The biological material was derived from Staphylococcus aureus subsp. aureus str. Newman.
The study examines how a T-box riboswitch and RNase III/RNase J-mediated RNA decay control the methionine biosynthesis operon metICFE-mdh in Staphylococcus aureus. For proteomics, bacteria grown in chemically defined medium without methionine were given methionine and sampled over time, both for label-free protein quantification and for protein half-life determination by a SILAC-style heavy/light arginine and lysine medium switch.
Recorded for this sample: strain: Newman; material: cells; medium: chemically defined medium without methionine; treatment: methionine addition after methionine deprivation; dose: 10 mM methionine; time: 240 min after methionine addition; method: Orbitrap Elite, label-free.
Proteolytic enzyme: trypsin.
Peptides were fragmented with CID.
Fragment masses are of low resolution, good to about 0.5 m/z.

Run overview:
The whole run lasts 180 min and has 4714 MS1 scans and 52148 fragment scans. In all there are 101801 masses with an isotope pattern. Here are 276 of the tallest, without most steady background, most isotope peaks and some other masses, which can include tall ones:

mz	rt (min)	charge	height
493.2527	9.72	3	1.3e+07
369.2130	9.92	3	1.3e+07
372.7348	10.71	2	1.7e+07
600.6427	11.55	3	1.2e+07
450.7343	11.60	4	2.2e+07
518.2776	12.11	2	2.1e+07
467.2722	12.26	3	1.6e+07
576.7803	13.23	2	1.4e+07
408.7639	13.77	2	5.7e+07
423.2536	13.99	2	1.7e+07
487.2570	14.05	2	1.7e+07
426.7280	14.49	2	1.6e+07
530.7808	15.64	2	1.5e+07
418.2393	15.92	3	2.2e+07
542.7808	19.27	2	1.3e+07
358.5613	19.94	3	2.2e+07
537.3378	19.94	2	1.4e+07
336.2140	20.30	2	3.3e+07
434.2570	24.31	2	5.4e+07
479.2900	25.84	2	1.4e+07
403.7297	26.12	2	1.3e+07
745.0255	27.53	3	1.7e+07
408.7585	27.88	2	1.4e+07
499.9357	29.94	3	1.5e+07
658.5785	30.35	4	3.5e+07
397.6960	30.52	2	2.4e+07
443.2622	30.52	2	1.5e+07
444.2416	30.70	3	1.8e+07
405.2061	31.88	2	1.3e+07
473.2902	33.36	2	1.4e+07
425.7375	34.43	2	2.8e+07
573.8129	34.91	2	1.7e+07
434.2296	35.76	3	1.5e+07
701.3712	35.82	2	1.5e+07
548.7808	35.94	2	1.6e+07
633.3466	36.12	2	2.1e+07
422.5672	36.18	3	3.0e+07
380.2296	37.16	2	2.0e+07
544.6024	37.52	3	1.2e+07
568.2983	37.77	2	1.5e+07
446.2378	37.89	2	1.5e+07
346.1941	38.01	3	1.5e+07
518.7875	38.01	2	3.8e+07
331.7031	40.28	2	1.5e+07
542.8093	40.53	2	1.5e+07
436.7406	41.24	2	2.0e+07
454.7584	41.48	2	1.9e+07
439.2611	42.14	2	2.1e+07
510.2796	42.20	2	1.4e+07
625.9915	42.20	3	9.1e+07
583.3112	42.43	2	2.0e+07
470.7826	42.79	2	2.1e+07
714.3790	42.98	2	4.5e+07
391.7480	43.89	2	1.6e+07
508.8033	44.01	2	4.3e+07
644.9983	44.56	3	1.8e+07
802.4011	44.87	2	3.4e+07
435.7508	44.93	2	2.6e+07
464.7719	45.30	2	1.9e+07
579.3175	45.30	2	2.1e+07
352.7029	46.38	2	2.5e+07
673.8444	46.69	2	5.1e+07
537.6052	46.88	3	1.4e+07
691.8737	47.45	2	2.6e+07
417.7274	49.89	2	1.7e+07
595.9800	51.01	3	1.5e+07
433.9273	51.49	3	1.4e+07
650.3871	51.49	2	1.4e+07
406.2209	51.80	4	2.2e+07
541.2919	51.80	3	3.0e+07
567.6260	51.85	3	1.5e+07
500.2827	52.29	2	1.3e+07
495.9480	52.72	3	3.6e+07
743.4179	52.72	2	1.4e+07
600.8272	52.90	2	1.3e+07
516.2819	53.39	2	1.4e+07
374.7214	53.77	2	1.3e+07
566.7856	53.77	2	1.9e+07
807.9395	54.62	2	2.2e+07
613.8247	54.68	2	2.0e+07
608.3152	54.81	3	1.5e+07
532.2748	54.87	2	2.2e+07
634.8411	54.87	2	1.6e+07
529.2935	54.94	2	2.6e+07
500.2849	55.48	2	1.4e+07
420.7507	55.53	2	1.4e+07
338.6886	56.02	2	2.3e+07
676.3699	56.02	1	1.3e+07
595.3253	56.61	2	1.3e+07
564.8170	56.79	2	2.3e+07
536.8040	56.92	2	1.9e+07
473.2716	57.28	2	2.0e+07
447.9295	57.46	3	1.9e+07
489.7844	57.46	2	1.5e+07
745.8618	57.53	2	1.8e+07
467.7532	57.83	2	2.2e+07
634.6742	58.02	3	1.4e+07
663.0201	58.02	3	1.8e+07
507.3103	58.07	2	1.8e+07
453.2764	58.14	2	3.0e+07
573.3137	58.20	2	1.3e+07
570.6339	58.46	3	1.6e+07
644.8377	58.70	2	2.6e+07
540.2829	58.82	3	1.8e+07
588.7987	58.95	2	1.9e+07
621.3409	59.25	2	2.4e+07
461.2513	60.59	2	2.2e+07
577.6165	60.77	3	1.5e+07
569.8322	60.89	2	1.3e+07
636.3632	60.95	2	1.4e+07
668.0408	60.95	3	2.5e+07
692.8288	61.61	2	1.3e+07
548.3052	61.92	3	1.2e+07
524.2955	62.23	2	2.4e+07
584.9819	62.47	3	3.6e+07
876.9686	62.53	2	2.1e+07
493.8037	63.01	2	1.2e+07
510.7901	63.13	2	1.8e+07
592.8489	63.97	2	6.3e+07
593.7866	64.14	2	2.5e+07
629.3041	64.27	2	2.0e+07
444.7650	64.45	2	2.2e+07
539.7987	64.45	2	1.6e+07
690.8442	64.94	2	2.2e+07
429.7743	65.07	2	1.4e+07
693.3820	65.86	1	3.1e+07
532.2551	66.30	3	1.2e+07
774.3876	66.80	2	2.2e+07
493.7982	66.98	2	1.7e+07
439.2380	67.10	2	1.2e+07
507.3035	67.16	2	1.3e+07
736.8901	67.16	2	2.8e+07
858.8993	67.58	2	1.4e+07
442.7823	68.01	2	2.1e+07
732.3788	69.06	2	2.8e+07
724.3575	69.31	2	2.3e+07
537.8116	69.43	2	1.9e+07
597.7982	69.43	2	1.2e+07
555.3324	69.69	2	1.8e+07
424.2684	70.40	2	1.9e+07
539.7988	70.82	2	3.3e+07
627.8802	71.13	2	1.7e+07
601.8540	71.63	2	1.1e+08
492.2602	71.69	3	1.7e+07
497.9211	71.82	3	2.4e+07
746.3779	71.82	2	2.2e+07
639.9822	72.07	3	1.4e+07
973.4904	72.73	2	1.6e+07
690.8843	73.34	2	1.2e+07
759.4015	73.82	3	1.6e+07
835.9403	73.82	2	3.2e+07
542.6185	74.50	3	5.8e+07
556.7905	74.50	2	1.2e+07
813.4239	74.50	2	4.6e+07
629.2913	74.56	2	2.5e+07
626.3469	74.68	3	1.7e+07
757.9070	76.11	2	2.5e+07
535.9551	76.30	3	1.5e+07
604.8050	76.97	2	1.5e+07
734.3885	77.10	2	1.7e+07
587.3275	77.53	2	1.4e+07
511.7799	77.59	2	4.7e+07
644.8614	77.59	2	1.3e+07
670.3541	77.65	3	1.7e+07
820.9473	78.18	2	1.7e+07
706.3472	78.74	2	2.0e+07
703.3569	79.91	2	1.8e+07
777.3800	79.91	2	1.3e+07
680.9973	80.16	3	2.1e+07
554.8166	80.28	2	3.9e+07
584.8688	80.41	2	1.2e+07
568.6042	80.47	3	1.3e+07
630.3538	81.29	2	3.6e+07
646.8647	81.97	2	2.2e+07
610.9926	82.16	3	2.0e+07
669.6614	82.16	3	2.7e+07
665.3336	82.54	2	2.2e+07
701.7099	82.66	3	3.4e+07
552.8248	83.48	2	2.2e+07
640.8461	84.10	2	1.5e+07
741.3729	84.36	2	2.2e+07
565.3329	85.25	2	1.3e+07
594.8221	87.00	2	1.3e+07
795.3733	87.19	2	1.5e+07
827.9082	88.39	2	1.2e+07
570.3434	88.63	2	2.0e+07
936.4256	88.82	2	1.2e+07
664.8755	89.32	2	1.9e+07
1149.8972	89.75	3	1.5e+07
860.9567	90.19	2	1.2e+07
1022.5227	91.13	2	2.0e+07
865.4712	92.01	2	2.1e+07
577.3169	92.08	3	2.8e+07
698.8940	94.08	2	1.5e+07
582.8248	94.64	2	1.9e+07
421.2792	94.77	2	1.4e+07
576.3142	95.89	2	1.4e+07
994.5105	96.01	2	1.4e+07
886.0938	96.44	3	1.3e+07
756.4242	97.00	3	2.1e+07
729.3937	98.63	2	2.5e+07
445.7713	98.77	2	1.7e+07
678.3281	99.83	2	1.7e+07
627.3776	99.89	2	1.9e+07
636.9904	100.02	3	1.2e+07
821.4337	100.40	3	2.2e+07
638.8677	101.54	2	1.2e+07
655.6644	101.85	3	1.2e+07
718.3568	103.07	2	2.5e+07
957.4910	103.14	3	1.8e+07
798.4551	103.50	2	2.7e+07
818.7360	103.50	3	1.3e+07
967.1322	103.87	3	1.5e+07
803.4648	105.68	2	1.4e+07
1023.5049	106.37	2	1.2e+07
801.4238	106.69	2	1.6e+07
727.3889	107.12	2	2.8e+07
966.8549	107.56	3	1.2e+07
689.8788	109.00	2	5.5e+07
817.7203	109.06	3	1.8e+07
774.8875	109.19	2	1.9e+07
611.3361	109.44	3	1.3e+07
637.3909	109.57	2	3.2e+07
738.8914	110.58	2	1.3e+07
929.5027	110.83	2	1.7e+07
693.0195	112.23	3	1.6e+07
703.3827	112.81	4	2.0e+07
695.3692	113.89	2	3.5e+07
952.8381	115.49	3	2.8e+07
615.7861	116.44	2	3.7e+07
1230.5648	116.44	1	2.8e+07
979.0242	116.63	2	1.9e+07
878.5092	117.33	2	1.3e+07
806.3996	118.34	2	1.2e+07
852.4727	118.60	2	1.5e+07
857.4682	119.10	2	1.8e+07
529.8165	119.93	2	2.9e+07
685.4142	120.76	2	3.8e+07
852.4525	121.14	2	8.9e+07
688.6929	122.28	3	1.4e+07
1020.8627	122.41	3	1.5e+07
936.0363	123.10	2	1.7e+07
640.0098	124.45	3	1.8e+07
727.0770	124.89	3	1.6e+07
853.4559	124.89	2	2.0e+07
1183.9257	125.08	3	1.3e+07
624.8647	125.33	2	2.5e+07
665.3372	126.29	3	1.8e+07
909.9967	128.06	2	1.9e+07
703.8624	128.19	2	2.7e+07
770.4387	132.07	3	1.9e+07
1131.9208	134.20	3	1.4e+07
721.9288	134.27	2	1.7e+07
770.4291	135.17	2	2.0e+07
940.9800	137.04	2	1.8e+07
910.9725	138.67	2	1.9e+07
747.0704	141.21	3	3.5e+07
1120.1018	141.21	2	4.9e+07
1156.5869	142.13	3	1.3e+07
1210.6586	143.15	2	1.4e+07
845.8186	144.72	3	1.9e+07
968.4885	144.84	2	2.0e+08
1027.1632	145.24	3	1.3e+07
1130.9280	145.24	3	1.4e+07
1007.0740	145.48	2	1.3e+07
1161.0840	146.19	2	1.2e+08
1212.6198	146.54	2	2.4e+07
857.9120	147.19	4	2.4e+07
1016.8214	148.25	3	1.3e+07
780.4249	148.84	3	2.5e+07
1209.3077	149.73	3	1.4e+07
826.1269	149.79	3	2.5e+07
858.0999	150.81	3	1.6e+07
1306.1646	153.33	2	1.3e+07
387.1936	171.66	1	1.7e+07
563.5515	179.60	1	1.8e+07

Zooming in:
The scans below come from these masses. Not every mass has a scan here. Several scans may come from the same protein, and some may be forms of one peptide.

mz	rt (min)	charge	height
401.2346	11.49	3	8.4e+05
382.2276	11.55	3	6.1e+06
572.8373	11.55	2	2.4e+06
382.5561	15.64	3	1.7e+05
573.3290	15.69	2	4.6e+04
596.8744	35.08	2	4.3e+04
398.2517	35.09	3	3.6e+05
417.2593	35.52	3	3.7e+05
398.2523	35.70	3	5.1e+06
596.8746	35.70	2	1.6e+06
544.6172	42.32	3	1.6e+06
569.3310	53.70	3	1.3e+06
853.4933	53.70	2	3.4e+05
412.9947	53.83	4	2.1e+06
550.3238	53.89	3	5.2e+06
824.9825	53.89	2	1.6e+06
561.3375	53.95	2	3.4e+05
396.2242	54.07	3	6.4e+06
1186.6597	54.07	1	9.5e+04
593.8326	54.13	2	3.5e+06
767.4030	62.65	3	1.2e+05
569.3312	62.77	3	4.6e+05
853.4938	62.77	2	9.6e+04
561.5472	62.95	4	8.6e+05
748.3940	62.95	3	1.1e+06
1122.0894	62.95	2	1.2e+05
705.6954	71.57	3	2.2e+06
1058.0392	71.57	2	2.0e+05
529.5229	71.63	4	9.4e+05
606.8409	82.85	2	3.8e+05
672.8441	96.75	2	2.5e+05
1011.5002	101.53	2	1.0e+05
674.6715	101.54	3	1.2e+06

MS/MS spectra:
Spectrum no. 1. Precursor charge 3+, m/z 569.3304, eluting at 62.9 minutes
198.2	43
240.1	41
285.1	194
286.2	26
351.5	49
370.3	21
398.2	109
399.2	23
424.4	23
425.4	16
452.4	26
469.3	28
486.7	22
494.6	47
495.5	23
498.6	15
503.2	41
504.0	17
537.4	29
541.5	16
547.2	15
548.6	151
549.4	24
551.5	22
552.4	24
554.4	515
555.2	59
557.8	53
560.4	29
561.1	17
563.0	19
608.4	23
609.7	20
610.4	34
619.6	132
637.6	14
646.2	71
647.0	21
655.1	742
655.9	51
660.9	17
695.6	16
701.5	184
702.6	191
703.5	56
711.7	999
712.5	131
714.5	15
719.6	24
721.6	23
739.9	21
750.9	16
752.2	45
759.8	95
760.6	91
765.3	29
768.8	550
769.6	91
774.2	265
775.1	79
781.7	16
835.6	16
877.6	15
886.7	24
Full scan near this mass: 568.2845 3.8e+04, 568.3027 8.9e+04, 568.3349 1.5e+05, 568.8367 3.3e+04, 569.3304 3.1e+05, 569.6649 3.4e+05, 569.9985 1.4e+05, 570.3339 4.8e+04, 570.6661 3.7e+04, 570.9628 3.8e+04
Peak identities: 701.5 (y7) | 886.7 (y9 +GK) | 619.6 (y12++ +IHT) | 655.1 (y13++ +A) | 711.7 (y14++ +I) | 768.8 (y15++ +N) | 285.1 (b2 +[Carbamidomethyl]-IN) | 398.2 (b3 +I) | 469.3 (b4 +A) | 719.6 (b6 +IH) | 503.2 (b9++ +TGK) | 702.6 (y14-H2O++) | 370.3 (a3) | 759.8 (y15-H2O++ or y15-NH3++)
First choice: [Carbamidomethyl]-INIAIHTGKPGMVIGK
How sure: likely, 80%
Alternative assignments: none in contention
From: Small ribosomal subunit protein uS3 (rpsC, A6QJ86), if the peptide is right

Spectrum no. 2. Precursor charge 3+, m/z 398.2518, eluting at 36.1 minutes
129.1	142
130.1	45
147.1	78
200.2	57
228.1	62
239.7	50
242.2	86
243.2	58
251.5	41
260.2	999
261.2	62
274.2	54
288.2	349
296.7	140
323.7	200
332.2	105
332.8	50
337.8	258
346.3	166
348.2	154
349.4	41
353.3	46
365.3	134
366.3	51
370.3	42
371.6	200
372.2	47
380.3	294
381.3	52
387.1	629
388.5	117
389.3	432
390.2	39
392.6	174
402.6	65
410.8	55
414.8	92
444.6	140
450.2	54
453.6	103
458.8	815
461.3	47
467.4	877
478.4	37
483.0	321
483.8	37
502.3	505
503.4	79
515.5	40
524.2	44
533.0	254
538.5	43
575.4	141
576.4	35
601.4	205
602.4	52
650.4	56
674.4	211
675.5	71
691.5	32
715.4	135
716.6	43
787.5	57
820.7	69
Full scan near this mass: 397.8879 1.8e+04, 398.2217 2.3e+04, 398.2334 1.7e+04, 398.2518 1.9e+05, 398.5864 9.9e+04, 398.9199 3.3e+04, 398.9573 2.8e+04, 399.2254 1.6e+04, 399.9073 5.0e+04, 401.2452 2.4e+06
Peak identities: 147.1 (y1 +K) | 260.2 (y2 +I) | 389.3 (y3 +E) | 502.3 (y4 +I) | 601.4 (y5 +V) | 715.4 (y6 +N) | 414.8 (y7++ +I) | 533.0 (y9++ +VH) | 228.1 (b2 +KV) | 365.3 (b3 +H) | 478.4 (b4 +I) | 239.7 (b4++) | 296.7 (b5++ +N) | 691.5 (b6 +V) | 346.3 (b6++) | 467.4 (b8++ +IE) | 129.1 (y1-H2O) | 242.2 (y2-H2O) | 372.2 (y3-NH3) | 348.2 (b3-NH3) | 461.3 (b4-NH3) | 674.4 (b6-NH3) | 200.2 (a2) | 392.6 (prec-H2O+++) | 390.2 (y3 isotope) | 503.4 (y4 isotope) | 602.4 (y5 isotope) | 675.5 (b6-NH3 isotope) | 716.6 (y6 isotope)
First choice: KVHINVIEIK
How sure: near certain, 99%
Alternative assignments: none in contention
From: Small ribosomal subunit protein uS3 (rpsC, A6QJ86)

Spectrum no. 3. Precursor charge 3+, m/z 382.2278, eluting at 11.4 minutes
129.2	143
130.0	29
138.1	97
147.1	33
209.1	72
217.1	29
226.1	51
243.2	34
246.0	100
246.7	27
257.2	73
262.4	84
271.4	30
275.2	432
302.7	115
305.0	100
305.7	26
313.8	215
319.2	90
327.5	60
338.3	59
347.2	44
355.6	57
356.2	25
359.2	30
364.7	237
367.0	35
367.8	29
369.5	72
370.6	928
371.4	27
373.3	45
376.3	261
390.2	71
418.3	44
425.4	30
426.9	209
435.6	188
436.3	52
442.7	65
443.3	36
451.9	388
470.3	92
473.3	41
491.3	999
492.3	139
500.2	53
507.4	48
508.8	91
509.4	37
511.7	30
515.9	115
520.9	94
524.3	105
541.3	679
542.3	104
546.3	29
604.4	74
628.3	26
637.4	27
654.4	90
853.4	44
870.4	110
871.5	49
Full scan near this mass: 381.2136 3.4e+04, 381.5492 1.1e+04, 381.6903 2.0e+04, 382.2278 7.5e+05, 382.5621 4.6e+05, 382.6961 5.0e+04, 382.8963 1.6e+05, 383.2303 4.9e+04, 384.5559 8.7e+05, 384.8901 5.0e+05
Peak identities: 147.1 (y1 +K) | 275.2 (y2 +K) | 138.1 (y2++) | 390.2 (y3 +D) | 491.3 (y4 +T) | 604.4 (y5 +L) | 302.7 (y5++) | 451.9 (y8++ +LNA) | 515.9 (y9++ +K) | 243.2 (b2 +NK) | 356.2 (b3 +L) | 470.3 (b4 +N) | 541.3 (b5 +A) | 654.4 (b6 +L) | 870.4 (b8 +TD) | 435.6 (b8++) | 257.2 (y2-H2O) | 473.3 (y4-H2O) | 524.3 (b5-NH3) | 262.4 (b5-H2O++) | 637.4 (b6-NH3) | 853.4 (b8-NH3) | 426.9 (b8-H2O++) | 319.2 (b6-NH3++ or b6-H2O++) | 376.3 (prec-H2O+++) | 492.3 (y4 isotope) | 542.3 (b5 isotope) | 871.5 (b8 isotope)
First choice: NKLNALTDKK
How sure: near certain, 99%
Alternative assignments: none in contention
From: Small ribosomal subunit protein uS3 (rpsC, A6QJ86)

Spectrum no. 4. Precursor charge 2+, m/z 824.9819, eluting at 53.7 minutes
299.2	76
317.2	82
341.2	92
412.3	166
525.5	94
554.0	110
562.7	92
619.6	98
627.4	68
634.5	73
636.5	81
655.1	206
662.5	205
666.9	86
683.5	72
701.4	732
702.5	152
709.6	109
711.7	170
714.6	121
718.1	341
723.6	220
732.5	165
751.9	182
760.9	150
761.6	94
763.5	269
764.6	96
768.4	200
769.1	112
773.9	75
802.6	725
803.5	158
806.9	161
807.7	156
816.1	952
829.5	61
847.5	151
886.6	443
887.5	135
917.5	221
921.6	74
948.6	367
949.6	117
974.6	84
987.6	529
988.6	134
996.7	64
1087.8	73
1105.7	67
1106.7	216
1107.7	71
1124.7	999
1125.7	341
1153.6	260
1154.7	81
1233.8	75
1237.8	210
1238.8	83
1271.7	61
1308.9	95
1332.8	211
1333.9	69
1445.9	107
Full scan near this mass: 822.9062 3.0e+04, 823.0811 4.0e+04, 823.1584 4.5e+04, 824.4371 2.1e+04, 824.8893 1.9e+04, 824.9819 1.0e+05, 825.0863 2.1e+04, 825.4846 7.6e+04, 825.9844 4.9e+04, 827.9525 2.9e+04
Peak identities: 317.2 (y3 +IGK) | 701.4 (y7) | 829.5 (y8 +K) | 886.6 (y9 +G) | 987.6 (y10 +T) | 1124.7 (y11 +H) | 1237.8 (y12 +I) | 619.6 (y12++) | 1308.9 (y13 +A) | 655.1 (y13++) | 711.7 (y14++ +I) | 768.4 (y15++ +N) | 341.2 (b3 +INI) | 412.3 (b4 +A) | 525.5 (b5 +I) | 662.5 (b6 +H) | 763.5 (b7 +T) | 948.6 (b9 +GK) | 1233.8 (b12 +PGM) | 1332.8 (b13 +V) | 1445.9 (b14 +I) | 723.6 (b14++) | 299.2 (y3-H2O) | 683.5 (y7-H2O) | 1106.7 (y11-H2O) | 802.6 (b8-H2O) | 634.5 (a6) | 816.1 (prec-H2O++) | 702.5 (y7 isotope) | 764.6 (b7 isotope) | 887.5 (y9 isotope) | 949.6 (b9 isotope) | 988.6 (y10 isotope) | 1125.7 (y11 isotope) | 1238.8 (y12 isotope) | 1333.9 (b13 isotope)
First choice: INIAIHTGKPGMVIGK
How sure: near certain, 99%
Alternative assignments: none in contention
From: Small ribosomal subunit protein uS3 (rpsC, A6QJ86)

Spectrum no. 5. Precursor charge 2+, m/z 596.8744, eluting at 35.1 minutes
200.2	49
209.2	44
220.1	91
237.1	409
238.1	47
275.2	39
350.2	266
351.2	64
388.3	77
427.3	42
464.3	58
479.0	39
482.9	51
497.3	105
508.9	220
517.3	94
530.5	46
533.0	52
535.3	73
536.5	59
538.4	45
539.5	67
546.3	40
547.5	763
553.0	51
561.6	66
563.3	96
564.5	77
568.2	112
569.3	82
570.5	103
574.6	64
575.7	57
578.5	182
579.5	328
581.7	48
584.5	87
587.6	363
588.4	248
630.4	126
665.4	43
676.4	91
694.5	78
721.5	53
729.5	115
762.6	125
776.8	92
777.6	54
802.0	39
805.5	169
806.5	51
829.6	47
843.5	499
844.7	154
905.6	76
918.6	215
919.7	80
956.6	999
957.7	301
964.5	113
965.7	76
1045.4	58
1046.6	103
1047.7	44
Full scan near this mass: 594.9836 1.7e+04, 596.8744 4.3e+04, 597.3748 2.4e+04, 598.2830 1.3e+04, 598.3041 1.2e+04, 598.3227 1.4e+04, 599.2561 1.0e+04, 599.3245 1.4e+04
Peak identities: 275.2 (y2 +KK) | 388.3 (y3 +I) | 517.3 (y4 +E) | 630.4 (y5 +I) | 729.5 (y6 +V) | 843.5 (y7 +N) | 956.6 (y8 +I) | 479.0 (y8++) | 547.5 (y9++ +H) | 237.1 (b2 +VH) | 350.2 (b3 +I) | 464.3 (b4 +N) | 563.3 (b5 +V) | 676.4 (b6 +I) | 805.5 (b7 +E) | 918.6 (b8 +I) | 1046.6 (b9 +K) | 220.1 (b2-NH3) | 546.3 (b5-NH3) | 209.2 (a2) | 587.6 (prec-H2O++) | 351.2 (b3 isotope) | 806.5 (b7 isotope) | 844.7 (y7 isotope) | 919.7 (b8 isotope) | 957.7 (y8 isotope) | 1047.7 (b9 isotope)
First choice: VHINVIEIKK
How sure: near certain, 99%
Alternative assignments: none in contention
From: Small ribosomal subunit protein uS3 (rpsC, A6QJ86)

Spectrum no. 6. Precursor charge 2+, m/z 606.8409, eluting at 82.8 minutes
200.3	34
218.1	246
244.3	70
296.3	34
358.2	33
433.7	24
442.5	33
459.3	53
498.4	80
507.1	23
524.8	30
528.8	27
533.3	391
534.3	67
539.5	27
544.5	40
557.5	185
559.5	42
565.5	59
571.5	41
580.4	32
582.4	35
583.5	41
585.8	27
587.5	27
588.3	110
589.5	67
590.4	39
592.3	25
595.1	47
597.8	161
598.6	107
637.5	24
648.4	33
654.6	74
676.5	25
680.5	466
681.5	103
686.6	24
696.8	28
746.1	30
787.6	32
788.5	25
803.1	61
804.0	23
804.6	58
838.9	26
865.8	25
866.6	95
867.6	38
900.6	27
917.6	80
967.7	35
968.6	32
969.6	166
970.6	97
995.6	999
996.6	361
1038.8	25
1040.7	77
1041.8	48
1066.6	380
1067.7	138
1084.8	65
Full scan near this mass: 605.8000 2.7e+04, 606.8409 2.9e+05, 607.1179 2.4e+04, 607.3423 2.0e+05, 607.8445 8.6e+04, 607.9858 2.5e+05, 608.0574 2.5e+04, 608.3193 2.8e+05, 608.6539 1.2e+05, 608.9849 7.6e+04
Peak identities: 218.1 (y2 +AK) | 533.3 (y4 +WE) | 648.4 (y5 +D) | 804.6 (y6 +R) | 917.6 (y7 +I) | 459.3 (y7++) | 296.3 (b3 +[Delta:H(2)C(2)]-VGI) | 565.5 (b5 +IR) | 680.5 (b6 +D) | 866.6 (b7 +W) | 995.6 (b8 +E) | 498.4 (b8++) | 1066.6 (b9 +A) | 200.3 (y2-H2O) | 900.6 (y7-NH3) | 597.8 (prec-H2O++) | 534.3 (y4 isotope) | 681.5 (b6 isotope) | 867.6 (b7 isotope) | 996.6 (b8 isotope) | 1067.7 (b9 isotope)
First choice: [Delta:H(2)C(2)]-VGIIRDWEAK
How sure: toss-up, 60%
Alternative assignments: none in contention
From: Small ribosomal subunit protein uS3 (rpsC, A6QJ86), if the peptide is right

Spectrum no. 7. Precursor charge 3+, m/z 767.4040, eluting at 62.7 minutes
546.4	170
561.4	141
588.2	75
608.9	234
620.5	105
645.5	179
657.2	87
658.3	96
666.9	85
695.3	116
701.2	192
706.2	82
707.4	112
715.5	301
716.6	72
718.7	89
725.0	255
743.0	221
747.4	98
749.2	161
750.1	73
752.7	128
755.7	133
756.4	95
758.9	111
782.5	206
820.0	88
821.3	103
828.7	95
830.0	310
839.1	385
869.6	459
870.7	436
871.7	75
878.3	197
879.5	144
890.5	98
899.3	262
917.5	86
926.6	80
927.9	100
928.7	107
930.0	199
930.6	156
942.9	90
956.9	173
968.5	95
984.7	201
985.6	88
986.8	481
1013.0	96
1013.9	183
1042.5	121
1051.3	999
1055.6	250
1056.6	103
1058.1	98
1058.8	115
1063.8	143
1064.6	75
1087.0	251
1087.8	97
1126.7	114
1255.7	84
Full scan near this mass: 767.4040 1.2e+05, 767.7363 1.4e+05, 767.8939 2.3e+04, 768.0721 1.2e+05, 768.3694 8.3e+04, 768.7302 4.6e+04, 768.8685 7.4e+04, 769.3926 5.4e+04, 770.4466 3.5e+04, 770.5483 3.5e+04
Peak identities: 546.4 (y4) | 645.5 (y5 +V) | 782.5 (y6 +H) | 869.6 (y7 +S) | 968.5 (y8 +V) | 1055.6 (y9 +S) | 1126.7 (y10 +A) | 1255.7 (y11 +E) | 749.2 (y13++ +LK) | 984.7 (y17++) | 1058.1 (y18++ +F) | 561.4 (b4) | 917.5 (b7 +NEL) | 588.2 (b9++ +KE) | 666.9 (b11++ +AS) | 828.7 (b14++ +VSH) | 878.3 (b15++ +V) | 1063.8 (b18++ +EIE) | 1056.6 (y9 isotope)
First choice: [Carbamidomethyl]-KFIDNELKEASVSHVEIER
How sure: toss-up, 45%
Alternative assignments: K[Carbamidomethyl]FIDNELKEASVSHVEIER - long shot, 25%
From: Small ribosomal subunit protein uS3 (rpsC, A6QJ86), if the peptide is right

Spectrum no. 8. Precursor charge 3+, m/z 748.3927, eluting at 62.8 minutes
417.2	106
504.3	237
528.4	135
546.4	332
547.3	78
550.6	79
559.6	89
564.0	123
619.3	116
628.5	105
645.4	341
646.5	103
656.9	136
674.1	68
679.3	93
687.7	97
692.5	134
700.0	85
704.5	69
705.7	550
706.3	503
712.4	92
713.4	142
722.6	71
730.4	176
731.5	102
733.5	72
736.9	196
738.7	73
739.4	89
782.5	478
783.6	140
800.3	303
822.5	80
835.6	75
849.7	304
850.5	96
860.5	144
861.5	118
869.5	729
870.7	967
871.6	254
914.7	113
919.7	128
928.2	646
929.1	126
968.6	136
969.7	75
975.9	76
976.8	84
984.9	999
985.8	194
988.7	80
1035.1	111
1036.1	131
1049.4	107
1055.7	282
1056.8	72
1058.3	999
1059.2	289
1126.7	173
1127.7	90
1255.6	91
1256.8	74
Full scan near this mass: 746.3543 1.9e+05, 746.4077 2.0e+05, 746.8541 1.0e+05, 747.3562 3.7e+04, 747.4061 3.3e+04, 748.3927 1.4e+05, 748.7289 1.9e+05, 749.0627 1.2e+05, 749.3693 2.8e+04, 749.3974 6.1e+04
Peak identities: 417.2 (y3 +IER) | 546.4 (y4 +E) | 645.4 (y5 +V) | 782.5 (y6 +H) | 869.5 (y7 +S) | 968.6 (y8 +V) | 1055.7 (y9 +S) | 1126.7 (y10 +A) | 564.0 (y10++) | 1255.6 (y11 +E) | 692.5 (y12++ +K) | 870.7 (y15++ +NEL) | 928.2 (y16++ +D) | 984.9 (y17++ +I) | 656.9 (y17+++) | 1058.3 (y18++ +F) | 705.7 (y18+++) | 504.3 (b4) | 860.5 (b7 +NEL) | 988.7 (b8 +K) | 559.6 (b9++ +E) | 800.3 (b14++) | 849.7 (b15++ +V) | 1035.1 (b18++ +EIE) | 730.4 (b6-NH3) | 550.6 (b9-H2O++) | 722.6 (b13-H2O++) | 528.4 (y9++ or y4-H2O) | 619.3 (y16+++ or y11-H2O++) | 628.5 (y11++ or y5-NH3) | 547.3 (y4 isotope) | 646.5 (y5 isotope) | 783.6 (y6 isotope) | 969.7 (y8 isotope) | 1056.8 (y9 isotope) | 1127.7 (y10 isotope) | 1256.8 (y11 isotope)
First choice: KFIDNELKEASVSHVEIER
How sure: near certain, 99%
Alternative assignments: none in contention
From: Small ribosomal subunit protein uS3 (rpsC, A6QJ86)

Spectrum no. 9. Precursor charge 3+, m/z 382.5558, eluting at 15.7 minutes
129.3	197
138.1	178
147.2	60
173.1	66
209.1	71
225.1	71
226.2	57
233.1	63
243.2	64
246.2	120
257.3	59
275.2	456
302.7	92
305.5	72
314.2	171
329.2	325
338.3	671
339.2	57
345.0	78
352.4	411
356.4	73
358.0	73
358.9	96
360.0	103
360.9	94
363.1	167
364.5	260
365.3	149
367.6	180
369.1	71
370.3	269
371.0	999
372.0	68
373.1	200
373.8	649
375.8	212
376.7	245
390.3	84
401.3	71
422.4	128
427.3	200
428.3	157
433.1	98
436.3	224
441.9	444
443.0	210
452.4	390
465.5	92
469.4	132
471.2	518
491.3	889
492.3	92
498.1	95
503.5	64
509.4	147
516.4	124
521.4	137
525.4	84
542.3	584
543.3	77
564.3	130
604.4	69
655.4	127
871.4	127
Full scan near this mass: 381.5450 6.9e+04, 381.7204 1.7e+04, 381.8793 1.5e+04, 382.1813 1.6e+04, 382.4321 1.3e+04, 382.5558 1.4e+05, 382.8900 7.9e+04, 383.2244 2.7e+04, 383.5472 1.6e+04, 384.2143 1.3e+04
Compared with scan 3, the neutral mass is about 0.98 Da heavier. The peaks in common include that scan's y1, y2, y2++, y3, y4, y5, y5++ and y9++.
Peak identities: 147.2 (y1 +K) | 275.2 (y2 +K) | 138.1 (y2++) | 390.3 (y3 +D) | 491.3 (y4 +T) | 246.2 (y4++) | 604.4 (y5 +L) | 302.7 (y5++) | 338.3 (y6++ +A) | 452.4 (y8++ +LN[Deamidated]) | 516.4 (y9++ +K) | 243.2 (b2 +NK) | 356.4 (b3 +L) | 471.2 (b4 +N[Deamidated]) | 542.3 (b5 +A) | 655.4 (b6 +L) | 871.4 (b8 +TD) | 436.3 (b8++) | 257.3 (y2-H2O) | 225.1 (b2-H2O) | 427.3 (b8-H2O++) | 376.7 (prec-H2O+++) | 492.3 (y4 isotope) | 543.3 (b5 isotope)
First choice: NKLN[Deamidated]ALTDKK
How sure: near certain, 99%
Alternative assignments: none in contention
From: Small ribosomal subunit protein uS3 (rpsC, A6QJ86)

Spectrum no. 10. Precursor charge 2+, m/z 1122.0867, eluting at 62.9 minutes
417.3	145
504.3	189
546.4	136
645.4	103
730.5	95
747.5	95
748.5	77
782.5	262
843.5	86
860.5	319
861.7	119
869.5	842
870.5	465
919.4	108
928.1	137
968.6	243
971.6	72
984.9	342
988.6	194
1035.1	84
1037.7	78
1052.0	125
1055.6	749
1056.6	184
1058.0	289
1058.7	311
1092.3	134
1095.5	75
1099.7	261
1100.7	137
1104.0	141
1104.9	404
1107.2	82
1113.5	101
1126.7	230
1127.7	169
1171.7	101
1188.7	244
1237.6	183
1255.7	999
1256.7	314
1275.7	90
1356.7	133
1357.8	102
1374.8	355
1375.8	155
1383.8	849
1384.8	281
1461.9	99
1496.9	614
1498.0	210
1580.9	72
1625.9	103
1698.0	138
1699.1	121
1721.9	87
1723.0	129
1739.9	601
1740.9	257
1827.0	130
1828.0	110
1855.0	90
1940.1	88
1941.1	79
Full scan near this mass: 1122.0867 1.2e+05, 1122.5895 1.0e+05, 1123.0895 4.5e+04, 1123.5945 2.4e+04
Same neutral mass as scan 8, at another charge and at about the same time. The peaks in common include scan 8's y7, y8, y9, y10, y11, y16++, y17++ and y18++.
Peak identities: 417.3 (y3 +IER) | 546.4 (y4 +E) | 645.4 (y5 +V) | 782.5 (y6 +H) | 869.5 (y7 +S) | 968.6 (y8 +V) | 1055.6 (y9 +S) | 1126.7 (y10 +A) | 1255.7 (y11 +E) | 1383.8 (y12 +K) | 1496.9 (y13 +L) | 1625.9 (y14 +E) | 1739.9 (y15 +N) | 1855.0 (y16 +D) | 928.1 (y16++) | 984.9 (y17++ +I) | 1058.0 (y18++ +F) | 504.3 (b4) | 747.5 (b6 +NE) | 860.5 (b7 +L) | 988.6 (b8 +K) | 1188.7 (b10 +EA) | 1275.7 (b11 +S) | 1374.8 (b12 +V) | 1461.9 (b13 +S) | 1698.0 (b15 +HV) | 1827.0 (b16 +E) | 1940.1 (b17 +I) | 1035.1 (b18++ +E) | 1037.7 (y9-H2O) | 1721.9 (y15-H2O) | 1723.0 (y15-NH3) | 730.5 (b6-NH3) | 843.5 (b7-NH3) | 971.6 (b8-NH3) | 1099.7 (b9-H2O) | 1171.7 (b10-NH3) | 1580.9 (b14-H2O) | 870.5 (y7 isotope) | 1056.6 (y9 isotope) | 1100.7 (b9-H2O isotope) | 1127.7 (y10 isotope) | 1256.7 (y11 isotope) | 1375.8 (b12 isotope) | 1384.8 (y12 isotope) | 1498.0 (y13 isotope) | 1699.1 (b15 isotope) | 1740.9 (y15 isotope) | 1828.0 (b16 isotope) | 1941.1 (b17 isotope)
First choice: KFIDNELKEASVSHVEIER
How sure: near certain, 99%
Alternative assignments: none in contention
From: Small ribosomal subunit protein uS3 (rpsC, A6QJ86)

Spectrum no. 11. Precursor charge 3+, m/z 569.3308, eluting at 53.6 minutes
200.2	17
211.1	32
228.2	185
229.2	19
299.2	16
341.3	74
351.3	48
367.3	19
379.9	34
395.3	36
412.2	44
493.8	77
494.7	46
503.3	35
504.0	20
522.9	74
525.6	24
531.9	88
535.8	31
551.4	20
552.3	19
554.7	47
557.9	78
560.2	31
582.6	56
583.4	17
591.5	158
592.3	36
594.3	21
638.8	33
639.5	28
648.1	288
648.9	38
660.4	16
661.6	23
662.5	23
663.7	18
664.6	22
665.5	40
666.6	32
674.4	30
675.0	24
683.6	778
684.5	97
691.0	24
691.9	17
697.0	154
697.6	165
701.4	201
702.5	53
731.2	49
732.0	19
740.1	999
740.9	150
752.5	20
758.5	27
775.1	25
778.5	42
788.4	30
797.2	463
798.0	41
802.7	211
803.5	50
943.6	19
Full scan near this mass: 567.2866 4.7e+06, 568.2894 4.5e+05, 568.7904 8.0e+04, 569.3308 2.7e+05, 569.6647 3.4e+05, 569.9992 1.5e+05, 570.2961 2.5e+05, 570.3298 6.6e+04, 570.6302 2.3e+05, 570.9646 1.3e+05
Relative to scan 4, this peptide measures about 57.02 Da heavier. Shared peaks include scan 4's b3, b4 and y7. Moved by the same mass, divided by the ion's charge: that scan's y9 to 943.6, y12++ to 648.1, y13++ to 683.6, y14++ to 740.1, y15++ to 797.2.
Peak identities: 701.4 (y7) | 943.6 (y9 +GK[Carbamidomethyl]) | 522.9 (y10++ +T) | 591.5 (y11++ +H) | 648.1 (y12++ +I) | 683.6 (y13++ +A) | 740.1 (y14++ +I) | 797.2 (y15++ +N) | 531.9 (y15+++) | 228.2 (b2 +IN) | 341.3 (b3 +I) | 412.2 (b4 +A) | 503.3 (b9++) | 211.1 (b2-NH3) | 395.3 (b4-NH3) | 702.5 (y7 isotope)
First choice: INIAIHTGK[Carbamidomethyl]PGMVIGK
How sure: likely, 65%
Alternative assignments: none in contention
From: Small ribosomal subunit protein uS3 (rpsC, A6QJ86), if the peptide is right

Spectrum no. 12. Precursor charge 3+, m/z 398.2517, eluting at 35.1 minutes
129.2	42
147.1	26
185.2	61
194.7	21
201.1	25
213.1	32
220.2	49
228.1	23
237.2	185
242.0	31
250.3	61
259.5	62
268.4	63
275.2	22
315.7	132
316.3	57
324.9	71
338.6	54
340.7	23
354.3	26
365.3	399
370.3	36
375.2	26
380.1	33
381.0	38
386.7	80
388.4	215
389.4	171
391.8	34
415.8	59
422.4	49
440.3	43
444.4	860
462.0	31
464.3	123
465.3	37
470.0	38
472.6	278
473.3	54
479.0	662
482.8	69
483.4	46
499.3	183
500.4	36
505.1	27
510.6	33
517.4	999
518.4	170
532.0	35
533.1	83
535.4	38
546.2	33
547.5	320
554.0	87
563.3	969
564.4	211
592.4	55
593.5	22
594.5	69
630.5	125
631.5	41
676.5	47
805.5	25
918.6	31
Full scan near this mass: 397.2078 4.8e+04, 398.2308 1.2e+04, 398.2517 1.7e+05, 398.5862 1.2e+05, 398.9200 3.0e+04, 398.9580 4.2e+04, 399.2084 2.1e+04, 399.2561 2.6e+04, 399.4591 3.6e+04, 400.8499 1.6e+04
The same neutral mass as scan 5, at another charge and at about the same time. Recurring here: scan 5's b7, b8, y2, y3, y4, y5, y8++ and y9++.
Peak identities: 147.1 (y1 +K) | 275.2 (y2 +K) | 388.4 (y3 +I) | 194.7 (y3++) | 517.4 (y4 +E) | 630.5 (y5 +I) | 315.7 (y5++) | 365.3 (y6++ +V) | 422.4 (y7++ +N) | 479.0 (y8++ +I) | 547.5 (y9++ +H) | 237.2 (b2 +VH) | 464.3 (b4 +IN) | 563.3 (b5 +V) | 676.5 (b6 +I) | 805.5 (b7 +E) | 918.6 (b8 +I) | 129.2 (y1-H2O) | 370.3 (y3-H2O) | 499.3 (y4-H2O) | 465.3 (b4 isotope) | 518.4 (y4 isotope) | 564.4 (b5 isotope) | 631.5 (y5 isotope)
First choice: VHINVIEIKK
How sure: near certain, 99%
Alternative assignments: none in contention
From: Small ribosomal subunit protein uS3 (rpsC, A6QJ86)

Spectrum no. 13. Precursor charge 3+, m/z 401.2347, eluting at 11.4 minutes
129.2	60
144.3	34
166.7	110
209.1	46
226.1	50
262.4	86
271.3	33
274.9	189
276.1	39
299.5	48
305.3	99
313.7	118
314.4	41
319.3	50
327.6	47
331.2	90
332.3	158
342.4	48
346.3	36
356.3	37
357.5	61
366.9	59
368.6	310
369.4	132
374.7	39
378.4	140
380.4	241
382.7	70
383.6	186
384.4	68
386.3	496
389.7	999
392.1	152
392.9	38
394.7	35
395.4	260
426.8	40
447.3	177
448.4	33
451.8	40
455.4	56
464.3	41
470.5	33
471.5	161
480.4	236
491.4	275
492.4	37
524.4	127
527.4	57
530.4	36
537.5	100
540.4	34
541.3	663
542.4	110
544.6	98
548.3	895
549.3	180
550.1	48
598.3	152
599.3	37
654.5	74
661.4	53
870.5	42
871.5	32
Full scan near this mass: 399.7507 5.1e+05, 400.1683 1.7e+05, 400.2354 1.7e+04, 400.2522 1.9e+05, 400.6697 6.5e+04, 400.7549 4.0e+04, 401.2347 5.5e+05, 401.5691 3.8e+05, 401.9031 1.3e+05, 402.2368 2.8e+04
Peak identities: no ion series assigned
First choice: none found

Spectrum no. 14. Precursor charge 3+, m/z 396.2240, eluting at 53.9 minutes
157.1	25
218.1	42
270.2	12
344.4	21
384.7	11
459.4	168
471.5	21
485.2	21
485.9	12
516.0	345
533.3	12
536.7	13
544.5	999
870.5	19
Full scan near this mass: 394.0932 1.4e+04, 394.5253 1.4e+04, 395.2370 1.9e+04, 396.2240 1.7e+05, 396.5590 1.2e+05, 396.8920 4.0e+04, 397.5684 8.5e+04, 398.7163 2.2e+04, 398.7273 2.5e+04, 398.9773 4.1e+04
Peak identities: 218.1 (y2 +AK) | 533.3 (y4 +WE) | 459.4 (y7++ +IRD) | 516.0 (y8++ +I) | 344.4 (y8+++) | 544.5 (y9++ +G) | 157.1 (b2 +VG) | 270.2 (b3 +I) | 485.2 (b8++)
First choice: VGIIRDWEAK
How sure: near certain, 99%
Alternative assignments: none in contention
From: Small ribosomal subunit protein uS3 (rpsC, A6QJ86)

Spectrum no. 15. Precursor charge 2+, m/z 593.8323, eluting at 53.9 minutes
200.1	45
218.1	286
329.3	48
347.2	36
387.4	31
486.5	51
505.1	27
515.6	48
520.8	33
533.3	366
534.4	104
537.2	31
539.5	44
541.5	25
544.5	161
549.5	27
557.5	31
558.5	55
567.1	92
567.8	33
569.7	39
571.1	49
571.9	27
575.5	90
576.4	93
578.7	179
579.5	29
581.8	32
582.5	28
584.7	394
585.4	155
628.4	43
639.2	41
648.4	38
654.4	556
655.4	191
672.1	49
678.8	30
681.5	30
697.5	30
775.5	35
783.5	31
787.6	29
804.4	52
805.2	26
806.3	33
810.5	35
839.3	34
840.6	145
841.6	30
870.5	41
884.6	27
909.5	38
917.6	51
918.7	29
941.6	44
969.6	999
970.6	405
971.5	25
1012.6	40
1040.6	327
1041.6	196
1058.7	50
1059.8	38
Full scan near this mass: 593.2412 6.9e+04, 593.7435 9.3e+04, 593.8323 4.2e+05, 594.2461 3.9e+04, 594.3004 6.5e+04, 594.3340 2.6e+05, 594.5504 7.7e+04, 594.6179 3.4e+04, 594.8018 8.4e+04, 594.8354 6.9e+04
Same neutral mass as scan 14, at another charge and at about the same time. The peaks in common include scan 14's y2, y4 and y9++.
Peak identities: 218.1 (y2 +AK) | 347.2 (y3 +E) | 533.3 (y4 +W) | 648.4 (y5 +D) | 804.4 (y6 +R) | 917.6 (y7 +I) | 544.5 (y9++ +GI) | 539.5 (b5) | 654.4 (b6 +D) | 840.6 (b7 +W) | 969.6 (b8 +E) | 1040.6 (b9 +A) | 329.3 (y3-H2O) | 941.6 (a8) | 584.7 (prec-H2O++) | 534.4 (y4 isotope) | 655.4 (b6 isotope) | 841.6 (b7 isotope) | 918.7 (y7 isotope) | 970.6 (b8 isotope) | 1041.6 (b9 isotope)
First choice: VGIIRDWEAK
How sure: near certain, 99%
Alternative assignments: none in contention
From: Small ribosomal subunit protein uS3 (rpsC, A6QJ86)

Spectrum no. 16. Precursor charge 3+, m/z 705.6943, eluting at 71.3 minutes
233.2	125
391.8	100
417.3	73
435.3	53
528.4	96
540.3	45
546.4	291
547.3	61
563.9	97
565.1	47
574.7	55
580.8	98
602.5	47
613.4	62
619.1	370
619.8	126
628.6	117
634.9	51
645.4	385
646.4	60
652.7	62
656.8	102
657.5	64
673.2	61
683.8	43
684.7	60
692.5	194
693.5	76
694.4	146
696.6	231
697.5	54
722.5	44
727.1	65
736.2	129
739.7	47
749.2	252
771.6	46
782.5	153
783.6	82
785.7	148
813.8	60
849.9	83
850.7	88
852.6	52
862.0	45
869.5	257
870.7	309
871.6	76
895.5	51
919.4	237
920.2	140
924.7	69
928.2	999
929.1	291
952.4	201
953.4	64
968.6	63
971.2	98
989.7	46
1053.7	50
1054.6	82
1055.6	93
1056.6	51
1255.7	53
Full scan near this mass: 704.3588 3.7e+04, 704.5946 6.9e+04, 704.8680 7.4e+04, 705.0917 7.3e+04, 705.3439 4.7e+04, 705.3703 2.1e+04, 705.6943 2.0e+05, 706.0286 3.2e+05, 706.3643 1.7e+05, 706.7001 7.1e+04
Against scan 8, the neutral mass is about 128.10 Da lighter. Recurring here: that scan's y8, y9, y10++, y11, y12++, y15++, y16++ and y17+++. Moved by the same mass, divided by the ion's charge: scan 8's b14++ to 736.2 (b13++ here), b15++ to 785.7 (b14++ here), b18++ to 971.2 (b17++ here).
Peak identities: 417.3 (y3 +IER) | 546.4 (y4 +E) | 645.4 (y5 +V) | 782.5 (y6 +H) | 391.8 (y6++) | 869.5 (y7 +S) | 435.3 (y7++) | 968.6 (y8 +V) | 1055.6 (y9 +S) | 563.9 (y10++ +A) | 1255.7 (y11 +E) | 628.6 (y11++) | 692.5 (y12++ +K) | 749.2 (y13++ +L) | 813.8 (y14++ +E) | 870.7 (y15++ +N) | 580.8 (y15+++) | 928.2 (y16++ +D) | 656.8 (y17+++ +I) | 989.7 (b8) | 736.2 (b13++) | 785.7 (b14++ +V) | 849.9 (b15++ +E) | 971.2 (b17++ +IE) | 233.2 (a2) | 528.4 (y9++ or y4-H2O) | 619.1 (b5 or y16+++) | 547.3 (y4 isotope) | 646.4 (y5 isotope) | 783.6 (y6 isotope) | 1056.6 (y9 isotope)
First choice: FIDNELKEASVSHVEIER
How sure: near certain, 99%
Alternative assignments: none in contention
From: Small ribosomal subunit protein uS3 (rpsC, A6QJ86)

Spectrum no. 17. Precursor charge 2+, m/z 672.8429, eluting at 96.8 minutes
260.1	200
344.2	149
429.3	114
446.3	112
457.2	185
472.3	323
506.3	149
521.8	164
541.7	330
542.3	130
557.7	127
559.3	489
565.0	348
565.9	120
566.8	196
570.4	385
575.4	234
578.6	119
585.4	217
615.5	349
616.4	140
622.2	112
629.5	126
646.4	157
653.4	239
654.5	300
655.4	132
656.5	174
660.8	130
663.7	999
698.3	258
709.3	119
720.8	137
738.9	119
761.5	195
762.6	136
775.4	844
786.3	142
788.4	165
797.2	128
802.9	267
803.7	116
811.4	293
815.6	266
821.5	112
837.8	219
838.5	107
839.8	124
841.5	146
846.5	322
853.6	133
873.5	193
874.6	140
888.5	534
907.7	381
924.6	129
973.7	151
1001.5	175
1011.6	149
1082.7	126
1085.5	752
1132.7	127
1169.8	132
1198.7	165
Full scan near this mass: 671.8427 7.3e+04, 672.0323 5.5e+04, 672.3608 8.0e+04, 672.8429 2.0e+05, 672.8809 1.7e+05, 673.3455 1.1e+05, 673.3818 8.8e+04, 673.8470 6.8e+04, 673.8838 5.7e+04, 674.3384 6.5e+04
Peak identities: 260.1 (y2 +LK) | 698.3 (y5 +H[Carbamidomethyl]ED) | 811.4 (y6 +L) | 924.6 (y7 +L) | 1011.6 (y8 +S) | 1082.7 (y9 +A) | 541.7 (y9++) | 615.5 (y10++ +F) | 841.5 (b7) | 1085.5 (b9 +ED) | 1198.7 (b10 +L) | 506.3 (y8++ or a5) | 663.7 (prec-H2O++)
First choice: DFASLLH[Carbamidomethyl]EDLK
How sure: likely, 65%
Alternative assignments: none in contention
From: Small ribosomal subunit protein uS3 (rpsC, A6QJ86), if the peptide is right

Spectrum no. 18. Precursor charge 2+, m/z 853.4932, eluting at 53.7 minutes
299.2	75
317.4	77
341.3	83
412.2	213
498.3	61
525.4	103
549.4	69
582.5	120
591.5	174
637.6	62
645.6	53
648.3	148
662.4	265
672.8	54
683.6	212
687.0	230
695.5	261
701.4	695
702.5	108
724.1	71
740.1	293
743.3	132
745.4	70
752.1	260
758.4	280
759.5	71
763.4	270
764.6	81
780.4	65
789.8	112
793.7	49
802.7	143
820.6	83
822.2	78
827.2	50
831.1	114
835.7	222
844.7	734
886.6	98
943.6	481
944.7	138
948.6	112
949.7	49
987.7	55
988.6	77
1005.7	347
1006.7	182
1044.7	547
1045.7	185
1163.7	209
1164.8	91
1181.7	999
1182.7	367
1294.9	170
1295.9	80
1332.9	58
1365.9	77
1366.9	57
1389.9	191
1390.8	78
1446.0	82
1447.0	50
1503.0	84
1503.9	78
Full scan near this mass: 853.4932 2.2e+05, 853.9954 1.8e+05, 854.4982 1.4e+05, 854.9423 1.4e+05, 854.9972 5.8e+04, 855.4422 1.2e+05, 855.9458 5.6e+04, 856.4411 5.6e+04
Compared with scan 4, the neutral mass is about 57.02 Da heavier. Shared peaks include that scan's b3, b4, b5, b6, b7, y3 and y7. Shifted by that mass, divided by the ion's charge: that scan's b9 to 1005.7, b13 to 1389.9, b14 to 1503.0, b14++ to 752.1, y8 to 886.6.
Peak identities: 317.4 (y3 +IGK) | 701.4 (y7) | 886.6 (y8 +K[Carbamidomethyl]) | 943.6 (y9 +G) | 1044.7 (y10 +T) | 1181.7 (y11 +H) | 591.5 (y11++) | 1294.9 (y12 +I) | 648.3 (y12++) | 1365.9 (y13 +A) | 740.1 (y14++ +I) | 341.3 (b3 +INI) | 412.2 (b4 +A) | 525.4 (b5 +I) | 662.4 (b6 +H) | 763.4 (b7 +T) | 820.6 (b8 +G) | 1005.7 (b9 +K[Carbamidomethyl]) | 1389.9 (b13) | 695.5 (b13++) | 1503.0 (b14 +I) | 752.1 (b14++) | 1163.7 (y11-H2O) | 582.5 (y11-H2O++) | 745.4 (b7-H2O) | 987.7 (b9-H2O) | 988.6 (b9-NH3) | 844.7 (prec-H2O++) | 702.5 (y7 isotope) | 944.7 (y9 isotope) | 1006.7 (b9 isotope) | 1045.7 (y10 isotope) | 1164.8 (y11-H2O isotope) | 1182.7 (y11 isotope) | 1295.9 (y12 isotope) | 1366.9 (y13 isotope) | 1390.8 (b13 isotope) | 1503.9 (b14 isotope)
First choice: INIAIHTGK[Carbamidomethyl]PGMVIGK
How sure: likely, 75%
Alternative assignments: none in contention
From: Small ribosomal subunit protein uS3 (rpsC, A6QJ86), if the peptide is right

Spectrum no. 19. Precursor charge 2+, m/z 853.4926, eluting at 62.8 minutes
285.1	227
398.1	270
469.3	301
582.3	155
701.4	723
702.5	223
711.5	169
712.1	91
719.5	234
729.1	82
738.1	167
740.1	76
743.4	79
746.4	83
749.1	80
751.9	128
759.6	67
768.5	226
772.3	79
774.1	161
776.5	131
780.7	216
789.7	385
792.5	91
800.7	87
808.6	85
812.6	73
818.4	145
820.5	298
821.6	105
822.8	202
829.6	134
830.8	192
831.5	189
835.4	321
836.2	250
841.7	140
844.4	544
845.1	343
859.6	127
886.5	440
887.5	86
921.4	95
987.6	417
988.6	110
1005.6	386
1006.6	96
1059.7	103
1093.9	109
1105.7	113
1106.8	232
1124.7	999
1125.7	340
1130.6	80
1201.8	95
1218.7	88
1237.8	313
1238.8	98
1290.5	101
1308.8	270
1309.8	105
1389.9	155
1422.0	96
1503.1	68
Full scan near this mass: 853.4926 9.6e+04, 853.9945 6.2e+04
Relative to scan 4, this peptide measures about 57.02 Da heavier. Recurring here: that scan's y8, y9, y10, y11, y12, y13, y14++ and y15++. Moved by the same mass: scan 4's b3 to 398.1, b4 to 469.3, b5 to 582.3, b6 to 719.5, b7 to 820.5.
Peak identities: 701.4 (y7) | 829.6 (y8 +K) | 886.5 (y9 +G) | 987.6 (y10 +T) | 1124.7 (y11 +H) | 1237.8 (y12 +I) | 1308.8 (y13 +A) | 1422.0 (y14 +I) | 711.5 (y14++) | 768.5 (y15++ +N) | 285.1 (b2 +[Carbamidomethyl]-IN) | 398.1 (b3 +I) | 469.3 (b4 +A) | 582.3 (b5 +I) | 719.5 (b6 +H) | 820.5 (b7 +T) | 1005.6 (b9 +GK) | 1389.9 (b13) | 1503.1 (b14 +I) | 812.6 (y8-NH3) | 759.6 (y15-H2O++) | 859.6 (b8-H2O) | 792.5 (a7) | 844.4 (prec-H2O++) | 821.6 (b7 isotope) | 887.5 (y9 isotope) | 1006.6 (b9 isotope) | 1125.7 (y11 isotope) | 1238.8 (y12 isotope) | 1309.8 (y13 isotope)
First choice: [Carbamidomethyl]-INIAIHTGKPGMVIGK
How sure: very likely, 85%
Alternative assignments: none in contention
From: Small ribosomal subunit protein uS3 (rpsC, A6QJ86)

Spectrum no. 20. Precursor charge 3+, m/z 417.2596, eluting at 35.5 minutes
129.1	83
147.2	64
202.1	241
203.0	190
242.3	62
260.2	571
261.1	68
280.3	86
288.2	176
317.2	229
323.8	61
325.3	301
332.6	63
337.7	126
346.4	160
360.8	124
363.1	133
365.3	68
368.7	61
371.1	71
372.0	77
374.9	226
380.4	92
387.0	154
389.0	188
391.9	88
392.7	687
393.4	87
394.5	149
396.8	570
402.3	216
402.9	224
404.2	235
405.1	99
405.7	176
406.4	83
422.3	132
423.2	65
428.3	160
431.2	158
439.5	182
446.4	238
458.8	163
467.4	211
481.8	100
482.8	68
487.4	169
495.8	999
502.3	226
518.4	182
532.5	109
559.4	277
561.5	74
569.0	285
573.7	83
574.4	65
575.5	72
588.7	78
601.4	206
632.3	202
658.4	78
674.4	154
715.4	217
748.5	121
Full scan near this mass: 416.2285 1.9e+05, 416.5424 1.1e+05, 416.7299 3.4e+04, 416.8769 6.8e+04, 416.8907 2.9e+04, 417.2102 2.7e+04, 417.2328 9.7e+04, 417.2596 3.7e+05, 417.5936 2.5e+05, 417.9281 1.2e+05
Peak identities: 147.2 (y1 +K) | 260.2 (y2 +I) | 502.3 (y4 +IE) | 601.4 (y5 +V) | 715.4 (y6 +N) | 325.3 (b5++) | 748.5 (b6 +V) | 374.9 (b6++) | 431.2 (b7++ +I) | 495.8 (b8++ +E) | 371.1 (y3-H2O) | 404.2 (b3-H2O) | 422.3 (b3 or b7-H2O++)
First choice: [Carbamidomethyl]-KVHINVIEIK
How sure: toss-up, 50%
Alternative assignments: KVH[Carbamidomethyl]INVIEIK - long shot, 20%
From: Small ribosomal subunit protein uS3 (rpsC, A6QJ86), if the peptide is right

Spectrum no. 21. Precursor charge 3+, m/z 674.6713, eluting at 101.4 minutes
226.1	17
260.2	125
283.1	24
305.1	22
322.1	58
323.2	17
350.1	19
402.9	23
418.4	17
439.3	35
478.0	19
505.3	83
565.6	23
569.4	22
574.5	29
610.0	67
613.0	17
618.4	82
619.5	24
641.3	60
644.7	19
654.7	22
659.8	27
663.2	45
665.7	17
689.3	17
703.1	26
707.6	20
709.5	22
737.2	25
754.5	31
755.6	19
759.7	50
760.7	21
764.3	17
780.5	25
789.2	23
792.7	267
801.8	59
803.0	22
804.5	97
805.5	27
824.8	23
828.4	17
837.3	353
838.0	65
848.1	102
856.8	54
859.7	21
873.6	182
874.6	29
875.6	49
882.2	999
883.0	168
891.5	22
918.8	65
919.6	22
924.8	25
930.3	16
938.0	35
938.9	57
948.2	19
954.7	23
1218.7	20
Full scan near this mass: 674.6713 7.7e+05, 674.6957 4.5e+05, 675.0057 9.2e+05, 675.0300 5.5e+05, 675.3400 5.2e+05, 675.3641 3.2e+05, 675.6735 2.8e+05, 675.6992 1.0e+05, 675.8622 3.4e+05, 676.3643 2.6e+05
Peak identities: 260.2 (y2 +LK) | 641.3 (y5 +HED) | 754.5 (y6 +L) | 954.7 (y8 +SL) | 837.3 (y14++) | 882.2 (b14++) | 322.1 (a2) | 792.7 (y13-H2O++ or y13-NH3++) | 755.6 (y6 isotope)
First choice: WYAEK[Carbamidomethyl]DFASLLHEDLK
How sure: toss-up, 50%
Alternative assignments: WYAEKD[Carbamidomethyl]FASLLHEDLK - long shot, 10%; WYAE[Carbamidomethyl]KDFASLLHEDLK - long shot, 10%
From: Small ribosomal subunit protein uS3 (rpsC, A6QJ86), if the peptide is right

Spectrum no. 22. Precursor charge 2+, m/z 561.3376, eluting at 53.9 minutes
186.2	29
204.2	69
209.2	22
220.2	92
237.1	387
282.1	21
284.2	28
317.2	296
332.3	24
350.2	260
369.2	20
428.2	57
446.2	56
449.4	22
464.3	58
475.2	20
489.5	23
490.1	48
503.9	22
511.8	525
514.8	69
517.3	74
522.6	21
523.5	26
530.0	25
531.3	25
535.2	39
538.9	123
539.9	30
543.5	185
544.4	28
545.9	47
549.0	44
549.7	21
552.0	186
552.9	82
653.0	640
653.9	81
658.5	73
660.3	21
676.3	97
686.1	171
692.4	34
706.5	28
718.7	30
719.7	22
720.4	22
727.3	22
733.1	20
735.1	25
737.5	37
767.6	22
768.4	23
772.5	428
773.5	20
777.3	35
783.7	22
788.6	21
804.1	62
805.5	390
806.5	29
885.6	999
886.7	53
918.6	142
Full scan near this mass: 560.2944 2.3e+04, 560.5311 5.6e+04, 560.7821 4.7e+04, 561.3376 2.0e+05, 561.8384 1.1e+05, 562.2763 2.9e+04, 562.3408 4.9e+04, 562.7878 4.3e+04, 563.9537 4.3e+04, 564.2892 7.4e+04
Peak identities: no ion series assigned
First choice: none found

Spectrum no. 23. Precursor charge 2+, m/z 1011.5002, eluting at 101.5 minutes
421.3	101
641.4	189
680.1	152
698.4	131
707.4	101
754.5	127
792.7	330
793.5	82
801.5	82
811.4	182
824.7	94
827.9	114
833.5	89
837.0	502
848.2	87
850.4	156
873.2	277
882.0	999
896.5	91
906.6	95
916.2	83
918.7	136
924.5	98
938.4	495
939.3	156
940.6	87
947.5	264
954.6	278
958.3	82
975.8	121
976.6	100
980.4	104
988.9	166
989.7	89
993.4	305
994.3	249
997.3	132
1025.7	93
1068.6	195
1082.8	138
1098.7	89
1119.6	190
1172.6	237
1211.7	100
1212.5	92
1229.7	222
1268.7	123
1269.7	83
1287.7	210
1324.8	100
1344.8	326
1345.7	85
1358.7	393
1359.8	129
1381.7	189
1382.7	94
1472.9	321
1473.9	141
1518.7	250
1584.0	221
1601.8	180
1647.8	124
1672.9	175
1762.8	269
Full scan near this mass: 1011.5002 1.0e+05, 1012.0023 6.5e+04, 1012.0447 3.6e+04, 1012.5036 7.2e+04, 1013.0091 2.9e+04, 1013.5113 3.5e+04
Peak identities: 641.4 (y5) | 754.5 (y6 +L) | 954.6 (y8 +SL) | 1025.7 (y9 +A) | 1172.6 (y10 +F) | 1287.7 (y11 +D) | 1472.9 (y12 +K[Carbamidomethyl]) | 1601.8 (y13 +E) | 801.5 (y13++) | 1672.9 (y14 +A) | 837.0 (y14++) | 918.7 (y15++ +Y) | 421.3 (b3 +WYA) | 997.3 (b7) | 1068.6 (b8 +A) | 1268.7 (b10 +SL) | 1381.7 (b11 +L) | 1518.7 (b12 +H) | 1647.8 (b13 +E) | 1762.8 (b14 +D) | 882.0 (b14++) | 938.4 (b15++ +L) | 792.7 (y13-H2O++) | 980.4 (b7-NH3) | 707.4 (a5) | 850.4 (b6 or y7-NH3) | 1269.7 (b10 isotope) | 1382.7 (b11 isotope) | 1473.9 (y12 isotope)
First choice: WYAEK[Carbamidomethyl]DFASLLHEDLK
How sure: toss-up, 55%
Alternative assignments: WYAEKDFASLLH[Carbamidomethyl]EDLK - long shot, 10%; WYAEKD[Carbamidomethyl]FASLLHEDLK - long shot, 5%
From: Small ribosomal subunit protein uS3 (rpsC, A6QJ86), if the peptide is right

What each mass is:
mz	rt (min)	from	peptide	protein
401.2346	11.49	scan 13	unlabelled	-
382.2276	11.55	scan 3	NKLNALTDKK	rpsC
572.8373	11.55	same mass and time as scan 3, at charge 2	NKLNALTDKK	rpsC
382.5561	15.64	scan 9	NKLN[Deamidated]ALTDKK	rpsC
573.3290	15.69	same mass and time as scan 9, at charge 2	NKLN[Deamidated]ALTDKK	rpsC
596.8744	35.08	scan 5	VHINVIEIKK	rpsC
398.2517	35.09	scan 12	VHINVIEIKK	rpsC
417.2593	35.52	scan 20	[Carbamidomethyl]-KVHINVIEIK (only a guess)	rpsC, if the peptide is right
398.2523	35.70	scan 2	KVHINVIEIK	rpsC
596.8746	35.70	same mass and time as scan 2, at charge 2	KVHINVIEIK	rpsC
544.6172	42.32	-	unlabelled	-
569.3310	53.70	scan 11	INIAIHTGK[Carbamidomethyl]PGMVIGK (uncertain)	rpsC, if the peptide is right
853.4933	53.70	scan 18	INIAIHTGK[Carbamidomethyl]PGMVIGK (uncertain)	rpsC, if the peptide is right
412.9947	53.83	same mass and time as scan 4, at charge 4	INIAIHTGKPGMVIGK	rpsC
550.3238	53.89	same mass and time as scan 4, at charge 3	INIAIHTGKPGMVIGK	rpsC
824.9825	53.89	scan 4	INIAIHTGKPGMVIGK	rpsC
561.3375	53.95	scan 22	unlabelled	-
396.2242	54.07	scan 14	VGIIRDWEAK	rpsC
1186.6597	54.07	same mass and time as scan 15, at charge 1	VGIIRDWEAK	rpsC
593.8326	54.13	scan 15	VGIIRDWEAK	rpsC
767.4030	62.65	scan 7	[Carbamidomethyl]-KFIDNELKEASVSHVEIER (only a guess)	rpsC, if the peptide is right
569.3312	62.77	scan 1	[Carbamidomethyl]-INIAIHTGKPGMVIGK (uncertain)	rpsC, if the peptide is right
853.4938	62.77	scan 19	[Carbamidomethyl]-INIAIHTGKPGMVIGK	rpsC
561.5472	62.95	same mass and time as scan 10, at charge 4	KFIDNELKEASVSHVEIER	rpsC
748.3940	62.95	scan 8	KFIDNELKEASVSHVEIER	rpsC
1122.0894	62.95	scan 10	KFIDNELKEASVSHVEIER	rpsC
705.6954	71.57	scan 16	FIDNELKEASVSHVEIER	rpsC
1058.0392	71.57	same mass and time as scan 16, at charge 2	FIDNELKEASVSHVEIER	rpsC
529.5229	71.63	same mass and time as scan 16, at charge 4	FIDNELKEASVSHVEIER	rpsC
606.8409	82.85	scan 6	[Delta:H(2)C(2)]-VGIIRDWEAK (uncertain)	rpsC, if the peptide is right
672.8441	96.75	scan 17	DFASLLH[Carbamidomethyl]EDLK (uncertain)	rpsC, if the peptide is right
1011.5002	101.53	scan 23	WYAEK[Carbamidomethyl]DFASLLHEDLK (uncertain)	rpsC, if the peptide is right
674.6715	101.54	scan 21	WYAEK[Carbamidomethyl]DFASLLHEDLK (uncertain)	rpsC, if the peptide is right

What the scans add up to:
- Scans 2, 3, 4, 5, 8, 9, 10, 12, 14, 15, 16 and 19: 7 peptides of Small ribosomal subunit protein uS3 (rpsC, A6QJ86). These scans cover residues 12-21, 40-58, 63-78 and 88-107 of its 217 residues. Scans 1, 6, 7, 11, 17, 18, 20, 21 and 23 may belong here too.